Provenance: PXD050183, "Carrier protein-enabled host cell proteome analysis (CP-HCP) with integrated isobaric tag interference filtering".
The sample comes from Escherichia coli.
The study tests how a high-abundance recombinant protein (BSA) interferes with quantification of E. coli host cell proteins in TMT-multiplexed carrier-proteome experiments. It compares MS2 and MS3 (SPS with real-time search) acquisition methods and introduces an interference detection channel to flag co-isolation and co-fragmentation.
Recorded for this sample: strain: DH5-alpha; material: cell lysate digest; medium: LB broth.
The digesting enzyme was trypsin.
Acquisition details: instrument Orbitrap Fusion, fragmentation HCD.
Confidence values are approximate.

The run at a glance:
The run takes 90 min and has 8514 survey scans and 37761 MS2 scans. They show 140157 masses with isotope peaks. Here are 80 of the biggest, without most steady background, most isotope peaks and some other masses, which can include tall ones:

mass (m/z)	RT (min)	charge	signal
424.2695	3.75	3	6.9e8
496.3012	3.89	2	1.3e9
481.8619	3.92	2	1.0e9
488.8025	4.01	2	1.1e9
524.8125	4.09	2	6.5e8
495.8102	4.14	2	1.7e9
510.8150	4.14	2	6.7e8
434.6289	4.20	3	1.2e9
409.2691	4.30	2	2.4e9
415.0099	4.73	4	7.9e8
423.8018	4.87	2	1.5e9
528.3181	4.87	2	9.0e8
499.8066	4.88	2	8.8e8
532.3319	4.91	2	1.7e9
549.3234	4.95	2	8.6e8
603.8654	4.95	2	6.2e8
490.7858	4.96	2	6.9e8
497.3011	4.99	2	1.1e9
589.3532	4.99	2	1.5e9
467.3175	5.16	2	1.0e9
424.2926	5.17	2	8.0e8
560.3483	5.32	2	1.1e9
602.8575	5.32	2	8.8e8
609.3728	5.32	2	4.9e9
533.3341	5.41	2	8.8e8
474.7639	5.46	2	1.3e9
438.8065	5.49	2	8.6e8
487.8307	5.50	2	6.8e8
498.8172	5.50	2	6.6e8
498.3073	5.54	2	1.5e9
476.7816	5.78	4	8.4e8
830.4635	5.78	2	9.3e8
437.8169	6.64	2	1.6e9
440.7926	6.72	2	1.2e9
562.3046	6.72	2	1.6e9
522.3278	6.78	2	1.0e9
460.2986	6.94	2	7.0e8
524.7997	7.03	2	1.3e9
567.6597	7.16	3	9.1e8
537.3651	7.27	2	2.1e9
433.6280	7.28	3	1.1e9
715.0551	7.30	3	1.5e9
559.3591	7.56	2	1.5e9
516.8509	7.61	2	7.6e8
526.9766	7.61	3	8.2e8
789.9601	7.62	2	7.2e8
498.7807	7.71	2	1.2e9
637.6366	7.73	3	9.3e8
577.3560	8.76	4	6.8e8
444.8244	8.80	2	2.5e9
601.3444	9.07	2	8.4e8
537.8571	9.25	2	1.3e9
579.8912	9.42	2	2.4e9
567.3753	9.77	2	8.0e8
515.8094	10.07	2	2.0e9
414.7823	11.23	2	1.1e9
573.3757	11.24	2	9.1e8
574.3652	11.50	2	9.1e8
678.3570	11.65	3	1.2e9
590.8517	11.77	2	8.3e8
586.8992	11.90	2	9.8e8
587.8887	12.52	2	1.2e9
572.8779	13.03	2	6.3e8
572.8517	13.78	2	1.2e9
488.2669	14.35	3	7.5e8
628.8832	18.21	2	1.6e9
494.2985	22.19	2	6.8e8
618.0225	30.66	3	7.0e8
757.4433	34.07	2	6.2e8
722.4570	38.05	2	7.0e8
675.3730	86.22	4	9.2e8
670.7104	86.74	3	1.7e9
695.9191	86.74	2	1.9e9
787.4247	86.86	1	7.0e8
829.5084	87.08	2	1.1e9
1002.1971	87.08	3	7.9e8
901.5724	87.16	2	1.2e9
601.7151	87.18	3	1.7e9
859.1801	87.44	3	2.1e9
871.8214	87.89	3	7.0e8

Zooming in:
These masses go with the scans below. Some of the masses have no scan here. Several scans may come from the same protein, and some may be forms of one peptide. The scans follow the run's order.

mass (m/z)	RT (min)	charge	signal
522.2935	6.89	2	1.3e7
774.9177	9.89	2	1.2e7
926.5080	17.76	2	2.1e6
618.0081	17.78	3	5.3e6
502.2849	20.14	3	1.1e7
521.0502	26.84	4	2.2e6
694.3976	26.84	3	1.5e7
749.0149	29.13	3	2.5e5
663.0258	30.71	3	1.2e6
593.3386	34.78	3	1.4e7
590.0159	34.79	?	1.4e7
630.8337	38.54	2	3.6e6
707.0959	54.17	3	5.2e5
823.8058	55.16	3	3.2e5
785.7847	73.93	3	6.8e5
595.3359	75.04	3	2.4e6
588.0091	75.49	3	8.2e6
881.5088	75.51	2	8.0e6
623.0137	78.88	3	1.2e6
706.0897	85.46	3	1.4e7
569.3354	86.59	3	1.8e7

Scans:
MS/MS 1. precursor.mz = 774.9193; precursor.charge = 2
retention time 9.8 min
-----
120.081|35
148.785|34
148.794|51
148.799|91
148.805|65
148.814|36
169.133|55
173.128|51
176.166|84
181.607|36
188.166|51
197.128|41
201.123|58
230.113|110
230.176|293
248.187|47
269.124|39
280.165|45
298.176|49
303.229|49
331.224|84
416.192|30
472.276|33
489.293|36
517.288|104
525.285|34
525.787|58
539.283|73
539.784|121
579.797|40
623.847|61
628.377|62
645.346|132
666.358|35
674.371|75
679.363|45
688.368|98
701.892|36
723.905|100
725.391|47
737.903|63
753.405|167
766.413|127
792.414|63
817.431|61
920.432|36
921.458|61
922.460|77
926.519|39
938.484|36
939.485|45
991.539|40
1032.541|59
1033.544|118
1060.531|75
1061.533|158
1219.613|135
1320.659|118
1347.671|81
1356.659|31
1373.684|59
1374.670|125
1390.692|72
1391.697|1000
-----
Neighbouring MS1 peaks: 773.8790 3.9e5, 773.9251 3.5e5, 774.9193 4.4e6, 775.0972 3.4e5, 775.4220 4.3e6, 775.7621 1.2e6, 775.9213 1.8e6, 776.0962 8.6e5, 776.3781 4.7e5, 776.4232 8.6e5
Putative peptide: (tmt)-TGEQFERPVTVG
Match probability: 0.99
From: DNA-directed RNA polymerase subunit beta (rpoB, P0A8V4)
Peaks accounted for: 120.081 -> immonium F, 303.229 -> a1, 331.224 -> b1, 472.276 -> y5, 489.293 -> a3, 517.288 -> b3, 539.283 -> b7++, 628.377 -> y6, 645.346 -> b4, 679.363 -> b10-NH3++, 766.413 -> prec-NH3++, 792.414 -> b5, 921.458 -> b6, 1032.541 -> y9, 1060.531 -> b7-NH3

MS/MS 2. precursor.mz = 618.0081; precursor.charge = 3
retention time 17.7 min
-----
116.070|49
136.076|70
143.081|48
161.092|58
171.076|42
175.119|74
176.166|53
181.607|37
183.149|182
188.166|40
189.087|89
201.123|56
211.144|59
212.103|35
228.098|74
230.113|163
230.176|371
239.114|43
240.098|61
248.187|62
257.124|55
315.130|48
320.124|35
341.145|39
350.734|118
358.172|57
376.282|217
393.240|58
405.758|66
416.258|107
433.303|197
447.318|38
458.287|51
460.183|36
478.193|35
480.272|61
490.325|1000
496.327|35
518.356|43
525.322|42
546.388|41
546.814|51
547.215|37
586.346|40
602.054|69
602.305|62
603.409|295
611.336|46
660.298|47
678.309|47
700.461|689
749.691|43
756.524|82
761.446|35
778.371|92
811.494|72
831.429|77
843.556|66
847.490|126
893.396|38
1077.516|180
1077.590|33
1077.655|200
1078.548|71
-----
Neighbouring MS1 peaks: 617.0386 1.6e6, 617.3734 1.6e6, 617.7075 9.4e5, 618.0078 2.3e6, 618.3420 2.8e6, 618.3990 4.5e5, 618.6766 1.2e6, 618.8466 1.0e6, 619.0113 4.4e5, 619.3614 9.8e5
Putative peptide: STGSYSLVTQQPLGGK(tmt)
Match probability: 0.90
From: DNA-directed RNA polymerase subunit beta (rpoB, P0A8V4)
Peaks accounted for: 136.076 -> immonium Y, 161.092 -> a2, 171.076 -> b2-H2O, 189.087 -> b2, 228.098 -> b3-H2O, 315.130 -> b4-H2O, 350.734 -> y5++, 376.282 -> y1, 433.303 -> y2, 478.193 -> b5-H2O, 490.325 -> y3, 603.409 -> y4, 678.309 -> b7-H2O, 700.461 -> y5, 811.494 -> y6-NH3

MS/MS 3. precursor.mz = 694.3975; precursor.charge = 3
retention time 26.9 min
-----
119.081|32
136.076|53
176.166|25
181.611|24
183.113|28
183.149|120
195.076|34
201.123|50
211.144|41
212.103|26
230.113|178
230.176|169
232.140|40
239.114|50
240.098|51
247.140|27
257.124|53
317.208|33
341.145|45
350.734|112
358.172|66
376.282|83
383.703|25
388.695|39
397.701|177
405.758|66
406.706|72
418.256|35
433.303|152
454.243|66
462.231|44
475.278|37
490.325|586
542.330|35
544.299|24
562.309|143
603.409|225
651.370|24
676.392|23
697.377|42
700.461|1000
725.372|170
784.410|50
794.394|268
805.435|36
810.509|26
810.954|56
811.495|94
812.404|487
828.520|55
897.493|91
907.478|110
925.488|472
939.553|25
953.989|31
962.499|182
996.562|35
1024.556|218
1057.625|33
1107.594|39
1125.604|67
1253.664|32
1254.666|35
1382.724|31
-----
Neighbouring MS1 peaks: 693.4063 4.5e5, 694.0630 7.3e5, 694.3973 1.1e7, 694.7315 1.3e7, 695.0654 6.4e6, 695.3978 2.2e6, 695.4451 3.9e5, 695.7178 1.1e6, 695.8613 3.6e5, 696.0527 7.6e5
Compared with scan 2, the neutral mass is about 229.17 Da heavier. The peaks in common include that scan's y1, y2, y3, y4, y5 and y5++. Shifted by that mass: that scan's b2 to 418.256.
Putative peptide: (tmt)-STGSYSLVTQQPLGGK(tmt)
Match probability: 0.99
From: DNA-directed RNA polymerase subunit beta (rpoB, P0A8V4)
Peaks accounted for: 136.076 -> immonium Y, 183.113 -> int(SL-H2O), 183.149 -> int(PL-CO), 201.123 -> int(SL), 211.144 -> int(PL), 212.103 -> int(TQ-H2O), 230.113 -> int(TQ), 257.124 -> int(QQ), 317.208 -> b1, 350.734 -> y5++, 358.172 -> int(TQQ), 376.282 -> y1, 418.256 -> b2, 433.303 -> y2, 475.278 -> b3, 490.325 -> y3, 544.299 -> b4-H2O, 562.309 -> b4, 603.409 -> y4, 697.377 -> a5, 700.461 -> y5, 725.372 -> b5, 784.410 -> a6, 794.394 -> b6-H2O, 811.495 -> y6-NH3, 812.404 -> b6, 828.520 -> y6, 897.493 -> a7, 907.478 -> b7-H2O, 925.488 -> b7, 939.553 -> y7-NH3, 996.562 -> a8, 1024.556 -> b8, 1057.625 -> y8, 1107.594 -> b9-H2O, 1125.604 -> b9, 1253.664 -> b10, 1254.666 -> b10 isotope

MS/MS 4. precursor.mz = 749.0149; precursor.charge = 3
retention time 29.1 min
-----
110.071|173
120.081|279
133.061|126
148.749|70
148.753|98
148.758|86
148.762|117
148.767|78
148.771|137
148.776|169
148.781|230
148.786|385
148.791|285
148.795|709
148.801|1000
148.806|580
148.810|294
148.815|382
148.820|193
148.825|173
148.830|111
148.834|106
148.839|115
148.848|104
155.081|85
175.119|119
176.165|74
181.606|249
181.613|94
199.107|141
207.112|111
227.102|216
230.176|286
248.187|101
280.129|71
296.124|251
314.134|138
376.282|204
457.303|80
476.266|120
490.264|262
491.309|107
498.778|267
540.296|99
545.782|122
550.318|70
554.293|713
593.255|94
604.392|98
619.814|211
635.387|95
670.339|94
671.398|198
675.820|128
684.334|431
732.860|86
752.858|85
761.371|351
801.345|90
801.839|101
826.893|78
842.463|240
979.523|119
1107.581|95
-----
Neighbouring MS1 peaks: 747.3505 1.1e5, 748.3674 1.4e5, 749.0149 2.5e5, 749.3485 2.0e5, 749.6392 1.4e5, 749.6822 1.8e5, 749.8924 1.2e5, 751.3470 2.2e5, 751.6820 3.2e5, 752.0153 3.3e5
Putative peptide: (tmt)-NIVDGNHQMEPGMPESFN
Match probability: 0.99
From: DNA-directed RNA polymerase subunit beta (rpoB, P0A8V4)
Peaks accounted for: 110.071 -> immonium H, 120.081 -> immonium F, 133.061 -> y1, 280.129 -> y2, 296.124 -> int(PES-H2O), 314.134 -> int(PES), 457.303 -> b2, 490.264 -> b7++, 545.782 -> b8-NH3++, 554.293 -> b8++, 593.255 -> y5, 619.814 -> b9++, 671.398 -> b4, 675.820 -> b10-NH3++, 684.334 -> b10++, 732.860 -> b11++, 752.858 -> b12-NH3++, 761.371 -> b12++, 826.893 -> b13++, 842.463 -> b6, 979.523 -> b7, 1107.581 -> b8

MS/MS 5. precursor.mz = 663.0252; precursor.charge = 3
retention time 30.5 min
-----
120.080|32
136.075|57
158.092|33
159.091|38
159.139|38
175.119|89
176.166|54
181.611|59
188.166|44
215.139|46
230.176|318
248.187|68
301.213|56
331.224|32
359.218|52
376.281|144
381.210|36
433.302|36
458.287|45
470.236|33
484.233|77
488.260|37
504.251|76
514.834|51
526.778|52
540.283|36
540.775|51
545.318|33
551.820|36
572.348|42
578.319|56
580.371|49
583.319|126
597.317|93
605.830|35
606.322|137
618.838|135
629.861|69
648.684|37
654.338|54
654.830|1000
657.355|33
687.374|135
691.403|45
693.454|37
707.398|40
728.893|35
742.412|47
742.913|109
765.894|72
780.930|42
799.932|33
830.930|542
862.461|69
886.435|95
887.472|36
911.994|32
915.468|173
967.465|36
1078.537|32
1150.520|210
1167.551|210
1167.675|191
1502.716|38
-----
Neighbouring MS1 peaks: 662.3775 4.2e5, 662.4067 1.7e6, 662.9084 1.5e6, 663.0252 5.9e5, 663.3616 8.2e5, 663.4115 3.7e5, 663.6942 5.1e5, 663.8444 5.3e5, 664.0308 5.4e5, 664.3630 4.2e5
Putative peptide: (tmt)-LDSITWRPVADNNTR
Match probability: 0.90
From: Glutathione-binding protein GsiB (gsiB, Q8X6V9)
Peaks accounted for: 158.092 -> y1-NH3, 159.091 -> immonium W, 175.119 -> y1, 458.287 -> b2, 504.251 -> y4, 545.318 -> b3, 657.355 -> prec-NH3+++, 742.412 -> b11++, 886.435 -> y8

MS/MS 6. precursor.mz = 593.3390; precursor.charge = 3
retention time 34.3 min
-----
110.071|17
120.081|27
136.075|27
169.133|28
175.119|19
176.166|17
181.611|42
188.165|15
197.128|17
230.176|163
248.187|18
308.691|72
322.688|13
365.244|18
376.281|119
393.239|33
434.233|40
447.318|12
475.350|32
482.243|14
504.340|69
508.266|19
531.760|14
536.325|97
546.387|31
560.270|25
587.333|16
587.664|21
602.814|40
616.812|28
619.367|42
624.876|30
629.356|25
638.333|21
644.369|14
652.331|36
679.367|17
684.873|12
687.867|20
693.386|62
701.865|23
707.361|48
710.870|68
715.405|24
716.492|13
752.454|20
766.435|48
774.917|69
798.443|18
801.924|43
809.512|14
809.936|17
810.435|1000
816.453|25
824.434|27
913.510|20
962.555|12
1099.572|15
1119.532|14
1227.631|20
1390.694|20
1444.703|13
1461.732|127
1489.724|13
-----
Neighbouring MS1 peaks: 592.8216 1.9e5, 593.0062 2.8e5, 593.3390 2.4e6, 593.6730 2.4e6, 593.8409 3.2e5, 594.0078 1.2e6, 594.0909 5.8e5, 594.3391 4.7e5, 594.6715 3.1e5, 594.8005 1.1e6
Putative peptide: (tmt)-GM(ox)PIATPVFDGAK(tmt)
Match probability: 0.99
From: DNA-directed RNA polymerase subunit beta (rpoB, P0A8V4)
Peaks accounted for: 120.081 -> immonium F, 376.281 -> y1, 434.233 -> b2, 447.318 -> y2, 504.340 -> y3, 587.333 -> prec-H2O+++, 587.664 -> prec-NH3+++, 619.367 -> y4, 644.369 -> b4, 715.405 -> b5, 752.454 -> b6-CH4SO, 766.435 -> y5, 798.443 -> b6-H2O, 816.453 -> b6, 913.510 -> b7, 962.555 -> y7

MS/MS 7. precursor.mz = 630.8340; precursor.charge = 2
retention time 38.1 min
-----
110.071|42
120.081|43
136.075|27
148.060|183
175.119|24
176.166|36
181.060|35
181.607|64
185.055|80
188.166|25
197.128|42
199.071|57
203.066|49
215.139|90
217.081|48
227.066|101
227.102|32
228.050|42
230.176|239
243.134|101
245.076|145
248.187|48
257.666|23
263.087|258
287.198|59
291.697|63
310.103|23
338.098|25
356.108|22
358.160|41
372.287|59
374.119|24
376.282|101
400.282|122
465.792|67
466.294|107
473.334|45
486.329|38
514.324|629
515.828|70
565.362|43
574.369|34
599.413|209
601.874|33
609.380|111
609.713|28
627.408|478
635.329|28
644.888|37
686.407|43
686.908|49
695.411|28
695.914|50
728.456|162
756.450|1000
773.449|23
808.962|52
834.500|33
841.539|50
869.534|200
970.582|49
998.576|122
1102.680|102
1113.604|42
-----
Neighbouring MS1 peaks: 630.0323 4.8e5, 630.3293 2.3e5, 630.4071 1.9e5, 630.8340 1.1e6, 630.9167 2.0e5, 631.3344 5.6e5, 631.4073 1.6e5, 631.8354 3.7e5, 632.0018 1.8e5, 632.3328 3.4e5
Putative peptide: (tmt)-GINIELEDE
Match probability: 0.99
From: DNA-directed RNA polymerase subunit beta (rpoB, P0A8V4)
Peaks accounted for: 148.060 -> y1, 215.139 -> int(IE-CO), 243.134 -> int(IE), 245.076 -> y2-H2O, 263.087 -> y2, 287.198 -> b1, 358.160 -> int(LED), 372.287 -> a2, 374.119 -> y3-H2O, 400.282 -> b2, 486.329 -> a3, 514.324 -> b3, 599.413 -> a4, 627.408 -> b4, 728.456 -> a5, 756.450 -> b5, 841.539 -> a6, 869.534 -> b6, 970.582 -> a7, 998.576 -> b7, 1113.604 -> b8

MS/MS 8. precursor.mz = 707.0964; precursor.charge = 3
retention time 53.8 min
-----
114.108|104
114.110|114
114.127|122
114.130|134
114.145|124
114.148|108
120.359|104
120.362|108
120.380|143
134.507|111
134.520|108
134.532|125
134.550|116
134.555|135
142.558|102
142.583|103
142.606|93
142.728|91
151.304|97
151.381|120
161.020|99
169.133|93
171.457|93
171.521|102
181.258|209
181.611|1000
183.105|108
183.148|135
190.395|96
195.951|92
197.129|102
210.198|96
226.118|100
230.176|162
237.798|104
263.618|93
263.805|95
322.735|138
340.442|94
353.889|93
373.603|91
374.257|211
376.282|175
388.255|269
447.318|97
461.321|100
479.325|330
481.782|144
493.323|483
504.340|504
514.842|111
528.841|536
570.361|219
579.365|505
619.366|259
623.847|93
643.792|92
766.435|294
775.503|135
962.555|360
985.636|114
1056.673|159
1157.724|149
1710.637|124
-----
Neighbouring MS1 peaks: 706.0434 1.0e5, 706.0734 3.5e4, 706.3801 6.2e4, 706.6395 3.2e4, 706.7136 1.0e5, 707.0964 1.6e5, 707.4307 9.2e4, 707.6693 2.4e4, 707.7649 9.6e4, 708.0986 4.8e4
Relative to scan 6, the neutral mass is about 341.27 Da heavier. The peaks in common include that scan's y1, y2, y3, y4, y5 and y7. Moved by the same mass: scan 6's b2 to 775.503 (b3 here), b4 to 985.636 (b5 here), b5 to 1056.673 (b6 here), b6 to 1157.724 (b7 here).
Putative peptide: (tmt)-K(tmt)GMPIATPVFDGAK(tmt)
Match probability: 0.99
From: DNA-directed RNA polymerase subunit beta (rpoB, P0A8V4)
Peaks accounted for: 169.133 -> int(PV-CO), 197.129 -> int(PV), 322.735 -> b2++, 376.282 -> y1, 388.255 -> b3++, 447.318 -> y2, 481.782 -> y7++, 493.323 -> b5++, 504.340 -> y3, 528.841 -> b6++, 570.361 -> b7-H2O++, 579.365 -> b7++, 619.366 -> y4, 766.435 -> y5, 775.503 -> b3, 962.555 -> y7, 985.636 -> b5, 1056.673 -> b6, 1157.724 -> b7

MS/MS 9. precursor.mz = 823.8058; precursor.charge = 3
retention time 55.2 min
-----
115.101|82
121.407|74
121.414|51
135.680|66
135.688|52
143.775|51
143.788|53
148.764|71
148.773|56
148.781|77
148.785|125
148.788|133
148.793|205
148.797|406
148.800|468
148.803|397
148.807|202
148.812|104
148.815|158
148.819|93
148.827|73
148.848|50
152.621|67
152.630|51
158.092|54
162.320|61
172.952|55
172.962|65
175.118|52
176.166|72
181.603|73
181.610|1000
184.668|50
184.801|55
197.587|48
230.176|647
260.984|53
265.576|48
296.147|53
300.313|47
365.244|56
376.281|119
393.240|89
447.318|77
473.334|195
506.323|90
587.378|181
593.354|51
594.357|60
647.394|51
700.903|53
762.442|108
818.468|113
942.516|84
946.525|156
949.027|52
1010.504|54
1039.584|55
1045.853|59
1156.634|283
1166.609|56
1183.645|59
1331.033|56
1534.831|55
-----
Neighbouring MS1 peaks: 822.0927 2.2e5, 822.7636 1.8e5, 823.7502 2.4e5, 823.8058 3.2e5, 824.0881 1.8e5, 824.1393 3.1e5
Putative peptide: (tmt)-YISMNVTQK(tmt)PFDNPK(tmt)
Match probability: 0.90
From: Glutathione-binding protein GsiB (gsiB, Q8X6V9)
Peaks accounted for: 365.244 -> a1, 376.281 -> y1, 393.240 -> b1, 473.334 -> y2, 506.323 -> b2, 587.378 -> y3, 593.354 -> b3, 762.442 -> b9++, 946.525 -> y6, 1166.609 -> b8

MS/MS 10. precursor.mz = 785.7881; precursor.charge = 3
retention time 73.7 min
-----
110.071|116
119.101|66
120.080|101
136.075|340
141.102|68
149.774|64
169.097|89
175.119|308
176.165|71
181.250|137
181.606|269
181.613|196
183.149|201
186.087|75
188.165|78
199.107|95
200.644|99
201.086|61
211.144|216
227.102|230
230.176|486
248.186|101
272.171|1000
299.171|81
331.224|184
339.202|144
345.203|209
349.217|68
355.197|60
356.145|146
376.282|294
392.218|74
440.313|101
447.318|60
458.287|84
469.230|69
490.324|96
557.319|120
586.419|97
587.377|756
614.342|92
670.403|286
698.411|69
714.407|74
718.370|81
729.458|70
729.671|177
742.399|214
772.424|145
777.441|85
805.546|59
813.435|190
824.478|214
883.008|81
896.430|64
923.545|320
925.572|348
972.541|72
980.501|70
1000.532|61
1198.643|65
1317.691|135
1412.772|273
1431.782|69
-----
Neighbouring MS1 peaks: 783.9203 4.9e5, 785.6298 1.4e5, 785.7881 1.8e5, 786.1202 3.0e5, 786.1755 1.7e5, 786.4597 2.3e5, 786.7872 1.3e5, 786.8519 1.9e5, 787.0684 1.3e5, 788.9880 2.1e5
Putative peptide: (tmt)-PITEPGVYSSGIPLQPNK(tmt)
Match probability: 0.99
From: UDP-3-O-(3-hydroxymyristoyl)glucosamine N-acyltransferase (lpxD, P65323)
Peaks accounted for: 136.075 -> immonium Y, 376.282 -> y1, 440.313 -> b2, 490.324 -> y2, 587.377 -> y3, 670.403 -> b4, 698.411 -> y4-NH3, 824.478 -> b6, 923.545 -> b7, 925.572 -> y6, 1317.691 -> b11, 1412.772 -> b12-H2O

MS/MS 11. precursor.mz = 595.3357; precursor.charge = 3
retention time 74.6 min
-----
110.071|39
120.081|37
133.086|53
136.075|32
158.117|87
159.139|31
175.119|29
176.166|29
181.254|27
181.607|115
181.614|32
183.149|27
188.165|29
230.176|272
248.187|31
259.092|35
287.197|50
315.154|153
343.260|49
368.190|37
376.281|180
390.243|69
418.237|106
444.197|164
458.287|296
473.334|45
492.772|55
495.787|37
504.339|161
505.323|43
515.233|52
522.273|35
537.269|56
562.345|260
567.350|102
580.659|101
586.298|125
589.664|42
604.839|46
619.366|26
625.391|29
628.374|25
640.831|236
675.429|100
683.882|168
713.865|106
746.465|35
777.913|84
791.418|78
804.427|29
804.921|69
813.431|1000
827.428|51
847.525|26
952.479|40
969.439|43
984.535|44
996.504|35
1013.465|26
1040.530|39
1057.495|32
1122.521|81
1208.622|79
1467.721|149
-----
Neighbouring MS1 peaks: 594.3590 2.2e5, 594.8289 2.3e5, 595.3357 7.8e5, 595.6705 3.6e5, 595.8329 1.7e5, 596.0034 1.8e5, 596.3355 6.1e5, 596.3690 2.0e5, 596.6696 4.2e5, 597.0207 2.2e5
Putative peptide: (tmt)-GMPIATPVFDGAK(tmt) with a sodium ion in place of a proton (+21.982 Da) (unlocalised)
Match probability: 0.40
From: DNA-directed RNA polymerase subunit beta (rpoB, P0A8V4), if the peptide is right
Peaks accounted for: 120.081 -> immonium F, 287.197 -> b1, 376.281 -> y1, 390.243 -> a2, 418.237 -> b2, 492.772 -> y7++, 504.339 -> y3, 589.664 -> prec-NH3+++, 628.374 -> b4, 683.882 -> y11++, 984.535 -> y7

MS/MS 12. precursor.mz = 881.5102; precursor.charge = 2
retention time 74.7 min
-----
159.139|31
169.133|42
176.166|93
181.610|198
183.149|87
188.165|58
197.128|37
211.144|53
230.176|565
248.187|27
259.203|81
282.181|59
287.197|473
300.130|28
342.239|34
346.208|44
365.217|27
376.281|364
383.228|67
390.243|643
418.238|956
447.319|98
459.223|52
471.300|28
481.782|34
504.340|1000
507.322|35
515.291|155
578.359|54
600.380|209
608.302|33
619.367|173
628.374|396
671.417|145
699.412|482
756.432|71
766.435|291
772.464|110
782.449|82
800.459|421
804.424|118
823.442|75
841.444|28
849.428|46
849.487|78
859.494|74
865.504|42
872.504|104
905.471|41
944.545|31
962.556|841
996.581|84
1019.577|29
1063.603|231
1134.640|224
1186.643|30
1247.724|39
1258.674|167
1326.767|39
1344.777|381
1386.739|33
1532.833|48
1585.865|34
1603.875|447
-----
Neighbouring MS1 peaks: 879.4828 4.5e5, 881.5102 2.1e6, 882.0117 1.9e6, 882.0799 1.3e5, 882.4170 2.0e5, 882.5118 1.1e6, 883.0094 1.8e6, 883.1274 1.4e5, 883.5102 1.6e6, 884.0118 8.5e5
Relative to scan 6, the neutral mass is about 15.99 Da lighter. Shared peaks include that scan's y1, y2, y3, y4, y5 and y7. Moved by the same mass: scan 6's b2 to 418.238, b4 to 628.374, b5 to 699.412, b6 to 800.459.
Putative peptide: (tmt)-GMPIATPVFDGAK(tmt)
Match probability: 0.99
From: DNA-directed RNA polymerase subunit beta (rpoB, P0A8V4)
Peaks accounted for: 169.133 -> int(PV-CO), 183.149 -> int(PI-CO), 197.128 -> int(PV), 211.144 -> int(PI), 259.203 -> a1, 282.181 -> int(PIA), 287.197 -> b1, 376.281 -> y1, 383.228 -> int(PIAT), 390.243 -> a2, 418.238 -> b2, 447.319 -> y2, 481.782 -> y7++, 504.340 -> y3, 515.291 -> b3, 600.380 -> a4, 619.367 -> y4, 628.374 -> b4, 671.417 -> a5, 699.412 -> b5, 766.435 -> y5, 772.464 -> a6, 782.449 -> b6-H2O, 800.459 -> b6, 865.504 -> y6, 872.504 -> prec-H2O++, 944.545 -> y7-H2O, 962.556 -> y7, 996.581 -> b8, 1063.603 -> y8, 1134.640 -> y9, 1247.724 -> y10, 1258.674 -> b10, 1326.767 -> y11-H2O, 1344.777 -> y11, 1386.739 -> b12

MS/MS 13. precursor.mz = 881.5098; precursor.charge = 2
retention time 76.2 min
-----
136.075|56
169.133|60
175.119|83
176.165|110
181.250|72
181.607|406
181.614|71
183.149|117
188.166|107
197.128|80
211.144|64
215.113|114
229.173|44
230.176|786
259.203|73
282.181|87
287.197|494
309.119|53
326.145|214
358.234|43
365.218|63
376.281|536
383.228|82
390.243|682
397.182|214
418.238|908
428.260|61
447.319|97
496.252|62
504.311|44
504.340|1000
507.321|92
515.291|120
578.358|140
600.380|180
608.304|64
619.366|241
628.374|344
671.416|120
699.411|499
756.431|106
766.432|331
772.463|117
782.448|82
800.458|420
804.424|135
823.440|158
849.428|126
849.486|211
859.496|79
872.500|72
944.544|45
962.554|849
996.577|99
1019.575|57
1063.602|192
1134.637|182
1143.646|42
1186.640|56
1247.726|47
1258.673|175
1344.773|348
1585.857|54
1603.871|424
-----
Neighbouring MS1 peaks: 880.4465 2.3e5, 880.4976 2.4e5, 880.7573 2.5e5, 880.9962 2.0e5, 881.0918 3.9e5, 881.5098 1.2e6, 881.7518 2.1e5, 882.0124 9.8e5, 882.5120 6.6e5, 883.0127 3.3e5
Same precursor as scan 12, but 2 min later. The peaks in common include that scan's y3, y4, y5, y7, y8, y9, y10 and y11.
Putative peptide: (tmt)-GMPIATPVFDGAK(tmt)
Match probability: 0.99
From: DNA-directed RNA polymerase subunit beta (rpoB, P0A8V4)
Peaks accounted for: 169.133 -> int(PV-CO), 183.149 -> int(PI-CO), 197.128 -> int(PV), 211.144 -> int(PI), 259.203 -> a1, 282.181 -> int(PIA), 287.197 -> b1, 376.281 -> y1, 383.228 -> int(PIAT), 390.243 -> a2, 418.238 -> b2, 447.319 -> y2, 504.340 -> y3, 515.291 -> b3, 600.380 -> a4, 619.366 -> y4, 628.374 -> b4, 671.416 -> a5, 699.411 -> b5, 766.432 -> y5, 772.463 -> a6, 782.448 -> b6-H2O, 800.458 -> b6, 872.500 -> prec-H2O++, 944.544 -> y7-H2O, 962.554 -> y7, 996.577 -> b8, 1063.602 -> y8, 1134.637 -> y9, 1143.646 -> b9, 1247.726 -> y10, 1258.673 -> b10, 1344.773 -> y11

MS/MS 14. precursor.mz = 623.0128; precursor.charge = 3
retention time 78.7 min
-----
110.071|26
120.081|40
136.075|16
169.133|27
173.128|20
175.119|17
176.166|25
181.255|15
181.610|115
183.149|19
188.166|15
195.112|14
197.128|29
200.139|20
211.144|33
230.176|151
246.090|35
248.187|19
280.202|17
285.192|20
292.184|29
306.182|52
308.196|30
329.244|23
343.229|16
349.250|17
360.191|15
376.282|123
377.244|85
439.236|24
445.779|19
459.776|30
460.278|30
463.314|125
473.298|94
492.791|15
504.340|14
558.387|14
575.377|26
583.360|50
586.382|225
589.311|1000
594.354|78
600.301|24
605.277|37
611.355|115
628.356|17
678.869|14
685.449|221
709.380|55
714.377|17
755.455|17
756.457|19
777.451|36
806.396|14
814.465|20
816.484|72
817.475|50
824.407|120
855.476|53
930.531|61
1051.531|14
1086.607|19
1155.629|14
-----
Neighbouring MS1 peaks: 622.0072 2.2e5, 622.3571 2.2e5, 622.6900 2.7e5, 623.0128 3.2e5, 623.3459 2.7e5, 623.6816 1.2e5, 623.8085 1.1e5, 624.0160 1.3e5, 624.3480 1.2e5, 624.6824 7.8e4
Putative peptide: (tmt)-TAALVMNIDDMSK(tmt)
Match probability: 0.99
From: UDP-3-O-(3-hydroxymyristoyl)glucosamine N-acyltransferase (lpxD, P65323)
Peaks accounted for: 376.282 -> y1, 463.314 -> y2, 473.298 -> b3, 558.387 -> a4, 586.382 -> b4, 594.354 -> y3, 685.449 -> b5, 709.380 -> y4, 806.396 -> y5-H2O, 816.484 -> b6, 824.407 -> y5, 930.531 -> b7, 1051.531 -> y7

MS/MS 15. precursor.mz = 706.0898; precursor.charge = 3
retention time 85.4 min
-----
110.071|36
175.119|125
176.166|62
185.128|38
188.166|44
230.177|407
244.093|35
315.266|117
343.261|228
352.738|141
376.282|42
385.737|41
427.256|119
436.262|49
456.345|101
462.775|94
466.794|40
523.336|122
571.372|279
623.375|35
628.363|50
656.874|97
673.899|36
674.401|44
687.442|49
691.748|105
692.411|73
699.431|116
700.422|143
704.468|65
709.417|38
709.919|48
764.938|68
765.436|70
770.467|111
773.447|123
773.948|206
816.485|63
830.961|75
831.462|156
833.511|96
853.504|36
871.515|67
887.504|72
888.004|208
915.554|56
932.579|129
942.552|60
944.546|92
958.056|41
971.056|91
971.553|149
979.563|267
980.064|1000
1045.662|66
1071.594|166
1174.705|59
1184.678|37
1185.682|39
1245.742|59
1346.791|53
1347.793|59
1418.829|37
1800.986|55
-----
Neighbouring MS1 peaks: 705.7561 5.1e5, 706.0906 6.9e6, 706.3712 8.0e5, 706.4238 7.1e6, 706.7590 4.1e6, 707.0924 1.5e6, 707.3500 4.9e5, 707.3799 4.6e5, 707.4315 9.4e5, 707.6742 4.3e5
Putative peptide: (tmt)-LIDQATAEIVETAK(tmt)R
Match probability: 0.99
From: Small ribosomal subunit protein uS10 (rpsJ, P0A7R7)
Peaks accounted for: 175.119 -> y1, 244.093 -> int(DQ), 352.738 -> y4++, 456.345 -> b2, 466.794 -> y6++, 523.336 -> y7++, 571.372 -> b3, 623.375 -> y9++, 673.899 -> y10++, 674.401 -> y10++ isotope, 687.442 -> y4-NH3, 699.431 -> b4, 704.468 -> y4, 709.417 -> y11++, 709.919 -> y11++ isotope, 764.938 -> y12-NH3++, 765.436 -> y12-NH3++ isotope, 770.467 -> b5, 773.447 -> y12++, 773.948 -> y12++ isotope, 816.485 -> y5-NH3, 830.961 -> y13++, 833.511 -> y5, 853.504 -> b6-H2O, 871.515 -> b6, 887.504 -> y14++, 915.554 -> y6-NH3, 932.579 -> y6, 942.552 -> b7, 1045.662 -> y7, 1071.594 -> b8, 1174.705 -> y8, 1184.678 -> b9, 1185.682 -> b9 isotope, 1245.742 -> y9, 1346.791 -> y10, 1347.793 -> y10 isotope

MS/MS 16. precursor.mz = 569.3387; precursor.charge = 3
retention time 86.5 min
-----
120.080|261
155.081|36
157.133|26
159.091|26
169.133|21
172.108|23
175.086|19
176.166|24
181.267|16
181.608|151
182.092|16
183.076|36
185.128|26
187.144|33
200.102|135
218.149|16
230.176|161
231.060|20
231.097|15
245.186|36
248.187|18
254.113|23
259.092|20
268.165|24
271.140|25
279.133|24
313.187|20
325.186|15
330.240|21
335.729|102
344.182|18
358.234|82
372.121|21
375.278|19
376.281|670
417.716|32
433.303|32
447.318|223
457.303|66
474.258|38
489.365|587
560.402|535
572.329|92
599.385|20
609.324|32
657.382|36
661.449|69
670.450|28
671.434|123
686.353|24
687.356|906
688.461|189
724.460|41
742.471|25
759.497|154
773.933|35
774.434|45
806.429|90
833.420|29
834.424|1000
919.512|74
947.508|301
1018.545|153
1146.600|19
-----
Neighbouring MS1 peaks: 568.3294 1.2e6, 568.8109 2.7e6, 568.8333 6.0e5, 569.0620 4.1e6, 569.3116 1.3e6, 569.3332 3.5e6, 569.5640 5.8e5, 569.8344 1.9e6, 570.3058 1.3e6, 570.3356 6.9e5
Putative peptide: (tmt)-QVDDFLAQALK(tmt)
Match probability: 0.99
From: Glutathione-binding protein GsiB (gsiB, Q8X6V9)
Peaks accounted for: 120.080 -> immonium F, 157.133 -> int(LA-CO), 185.128 -> int(LA), 245.186 -> y2++, 330.240 -> a1, 358.234 -> b1, 376.281 -> y1, 457.303 -> b2, 489.365 -> y2, 560.402 -> y3, 572.329 -> b3, 670.450 -> y4-H2O, 671.434 -> y4-NH3, 687.356 -> b4, 688.461 -> y4, 742.471 -> y5-NH3, 759.497 -> y5, 806.429 -> a5, 834.424 -> b5, 919.512 -> a6, 947.508 -> b6, 1018.545 -> b7, 1146.600 -> b8

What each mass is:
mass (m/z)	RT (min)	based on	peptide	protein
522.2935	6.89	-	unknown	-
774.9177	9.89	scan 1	(tmt)-TGEQFERPVTVG	rpoB
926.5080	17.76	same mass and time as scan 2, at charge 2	STGSYSLVTQQPLGGK(tmt)	rpoB
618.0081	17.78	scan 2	STGSYSLVTQQPLGGK(tmt)	rpoB
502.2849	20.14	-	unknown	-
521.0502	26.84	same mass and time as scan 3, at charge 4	(tmt)-STGSYSLVTQQPLGGK(tmt)	rpoB
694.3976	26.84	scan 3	(tmt)-STGSYSLVTQQPLGGK(tmt)	rpoB
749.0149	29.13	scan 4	(tmt)-NIVDGNHQMEPGMPESFN	rpoB
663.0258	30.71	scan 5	(tmt)-LDSITWRPVADNNTR	gsiB
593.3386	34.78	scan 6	(tmt)-GM(ox)PIATPVFDGAK(tmt)	rpoB
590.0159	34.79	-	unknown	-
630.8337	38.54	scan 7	(tmt)-GINIELEDE	rpoB
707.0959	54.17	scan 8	(tmt)-K(tmt)GMPIATPVFDGAK(tmt)	rpoB
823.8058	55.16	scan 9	(tmt)-YISMNVTQK(tmt)PFDNPK(tmt)	gsiB
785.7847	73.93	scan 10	(tmt)-PITEPGVYSSGIPLQPNK(tmt)	lpxD
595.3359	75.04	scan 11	(tmt)-GMPIATPVFDGAK(tmt) + a sodium ion in place of a proton (+21.982 Da) (site open) (only a guess)	rpoB, if the peptide is right
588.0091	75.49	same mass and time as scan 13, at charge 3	(tmt)-GMPIATPVFDGAK(tmt)	rpoB
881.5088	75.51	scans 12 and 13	(tmt)-GMPIATPVFDGAK(tmt)	rpoB
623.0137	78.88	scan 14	(tmt)-TAALVMNIDDMSK(tmt)	lpxD
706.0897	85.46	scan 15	(tmt)-LIDQATAEIVETAK(tmt)R	rpsJ
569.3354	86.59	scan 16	(tmt)-QVDDFLAQALK(tmt)	gsiB

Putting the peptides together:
- Scans 1, 2, 3, 4, 6, 7, 8, 12 and 13: 6 peptides of DNA-directed RNA polymerase subunit beta (rpoB, P0A8V4). These scans cover residues 1178-1191, 1217-1228, 1247-1262, 1307-1324 and 1334-1342 of its 1342 residues. Scan 11 may belong here too.
- Scans 5, 9 and 16: 3 peptides of Glutathione-binding protein GsiB (gsiB, Q8X6V9). These scans cover residues 215-229, 270-284 and 443-453 of its 512 residues.
- Scans 10 and 14: 2 peptides of UDP-3-O-(3-hydroxymyristoyl)glucosamine N-acyltransferase (lpxD, P65323). These scans cover residues 294-311 and 316-328 of its 341 residues.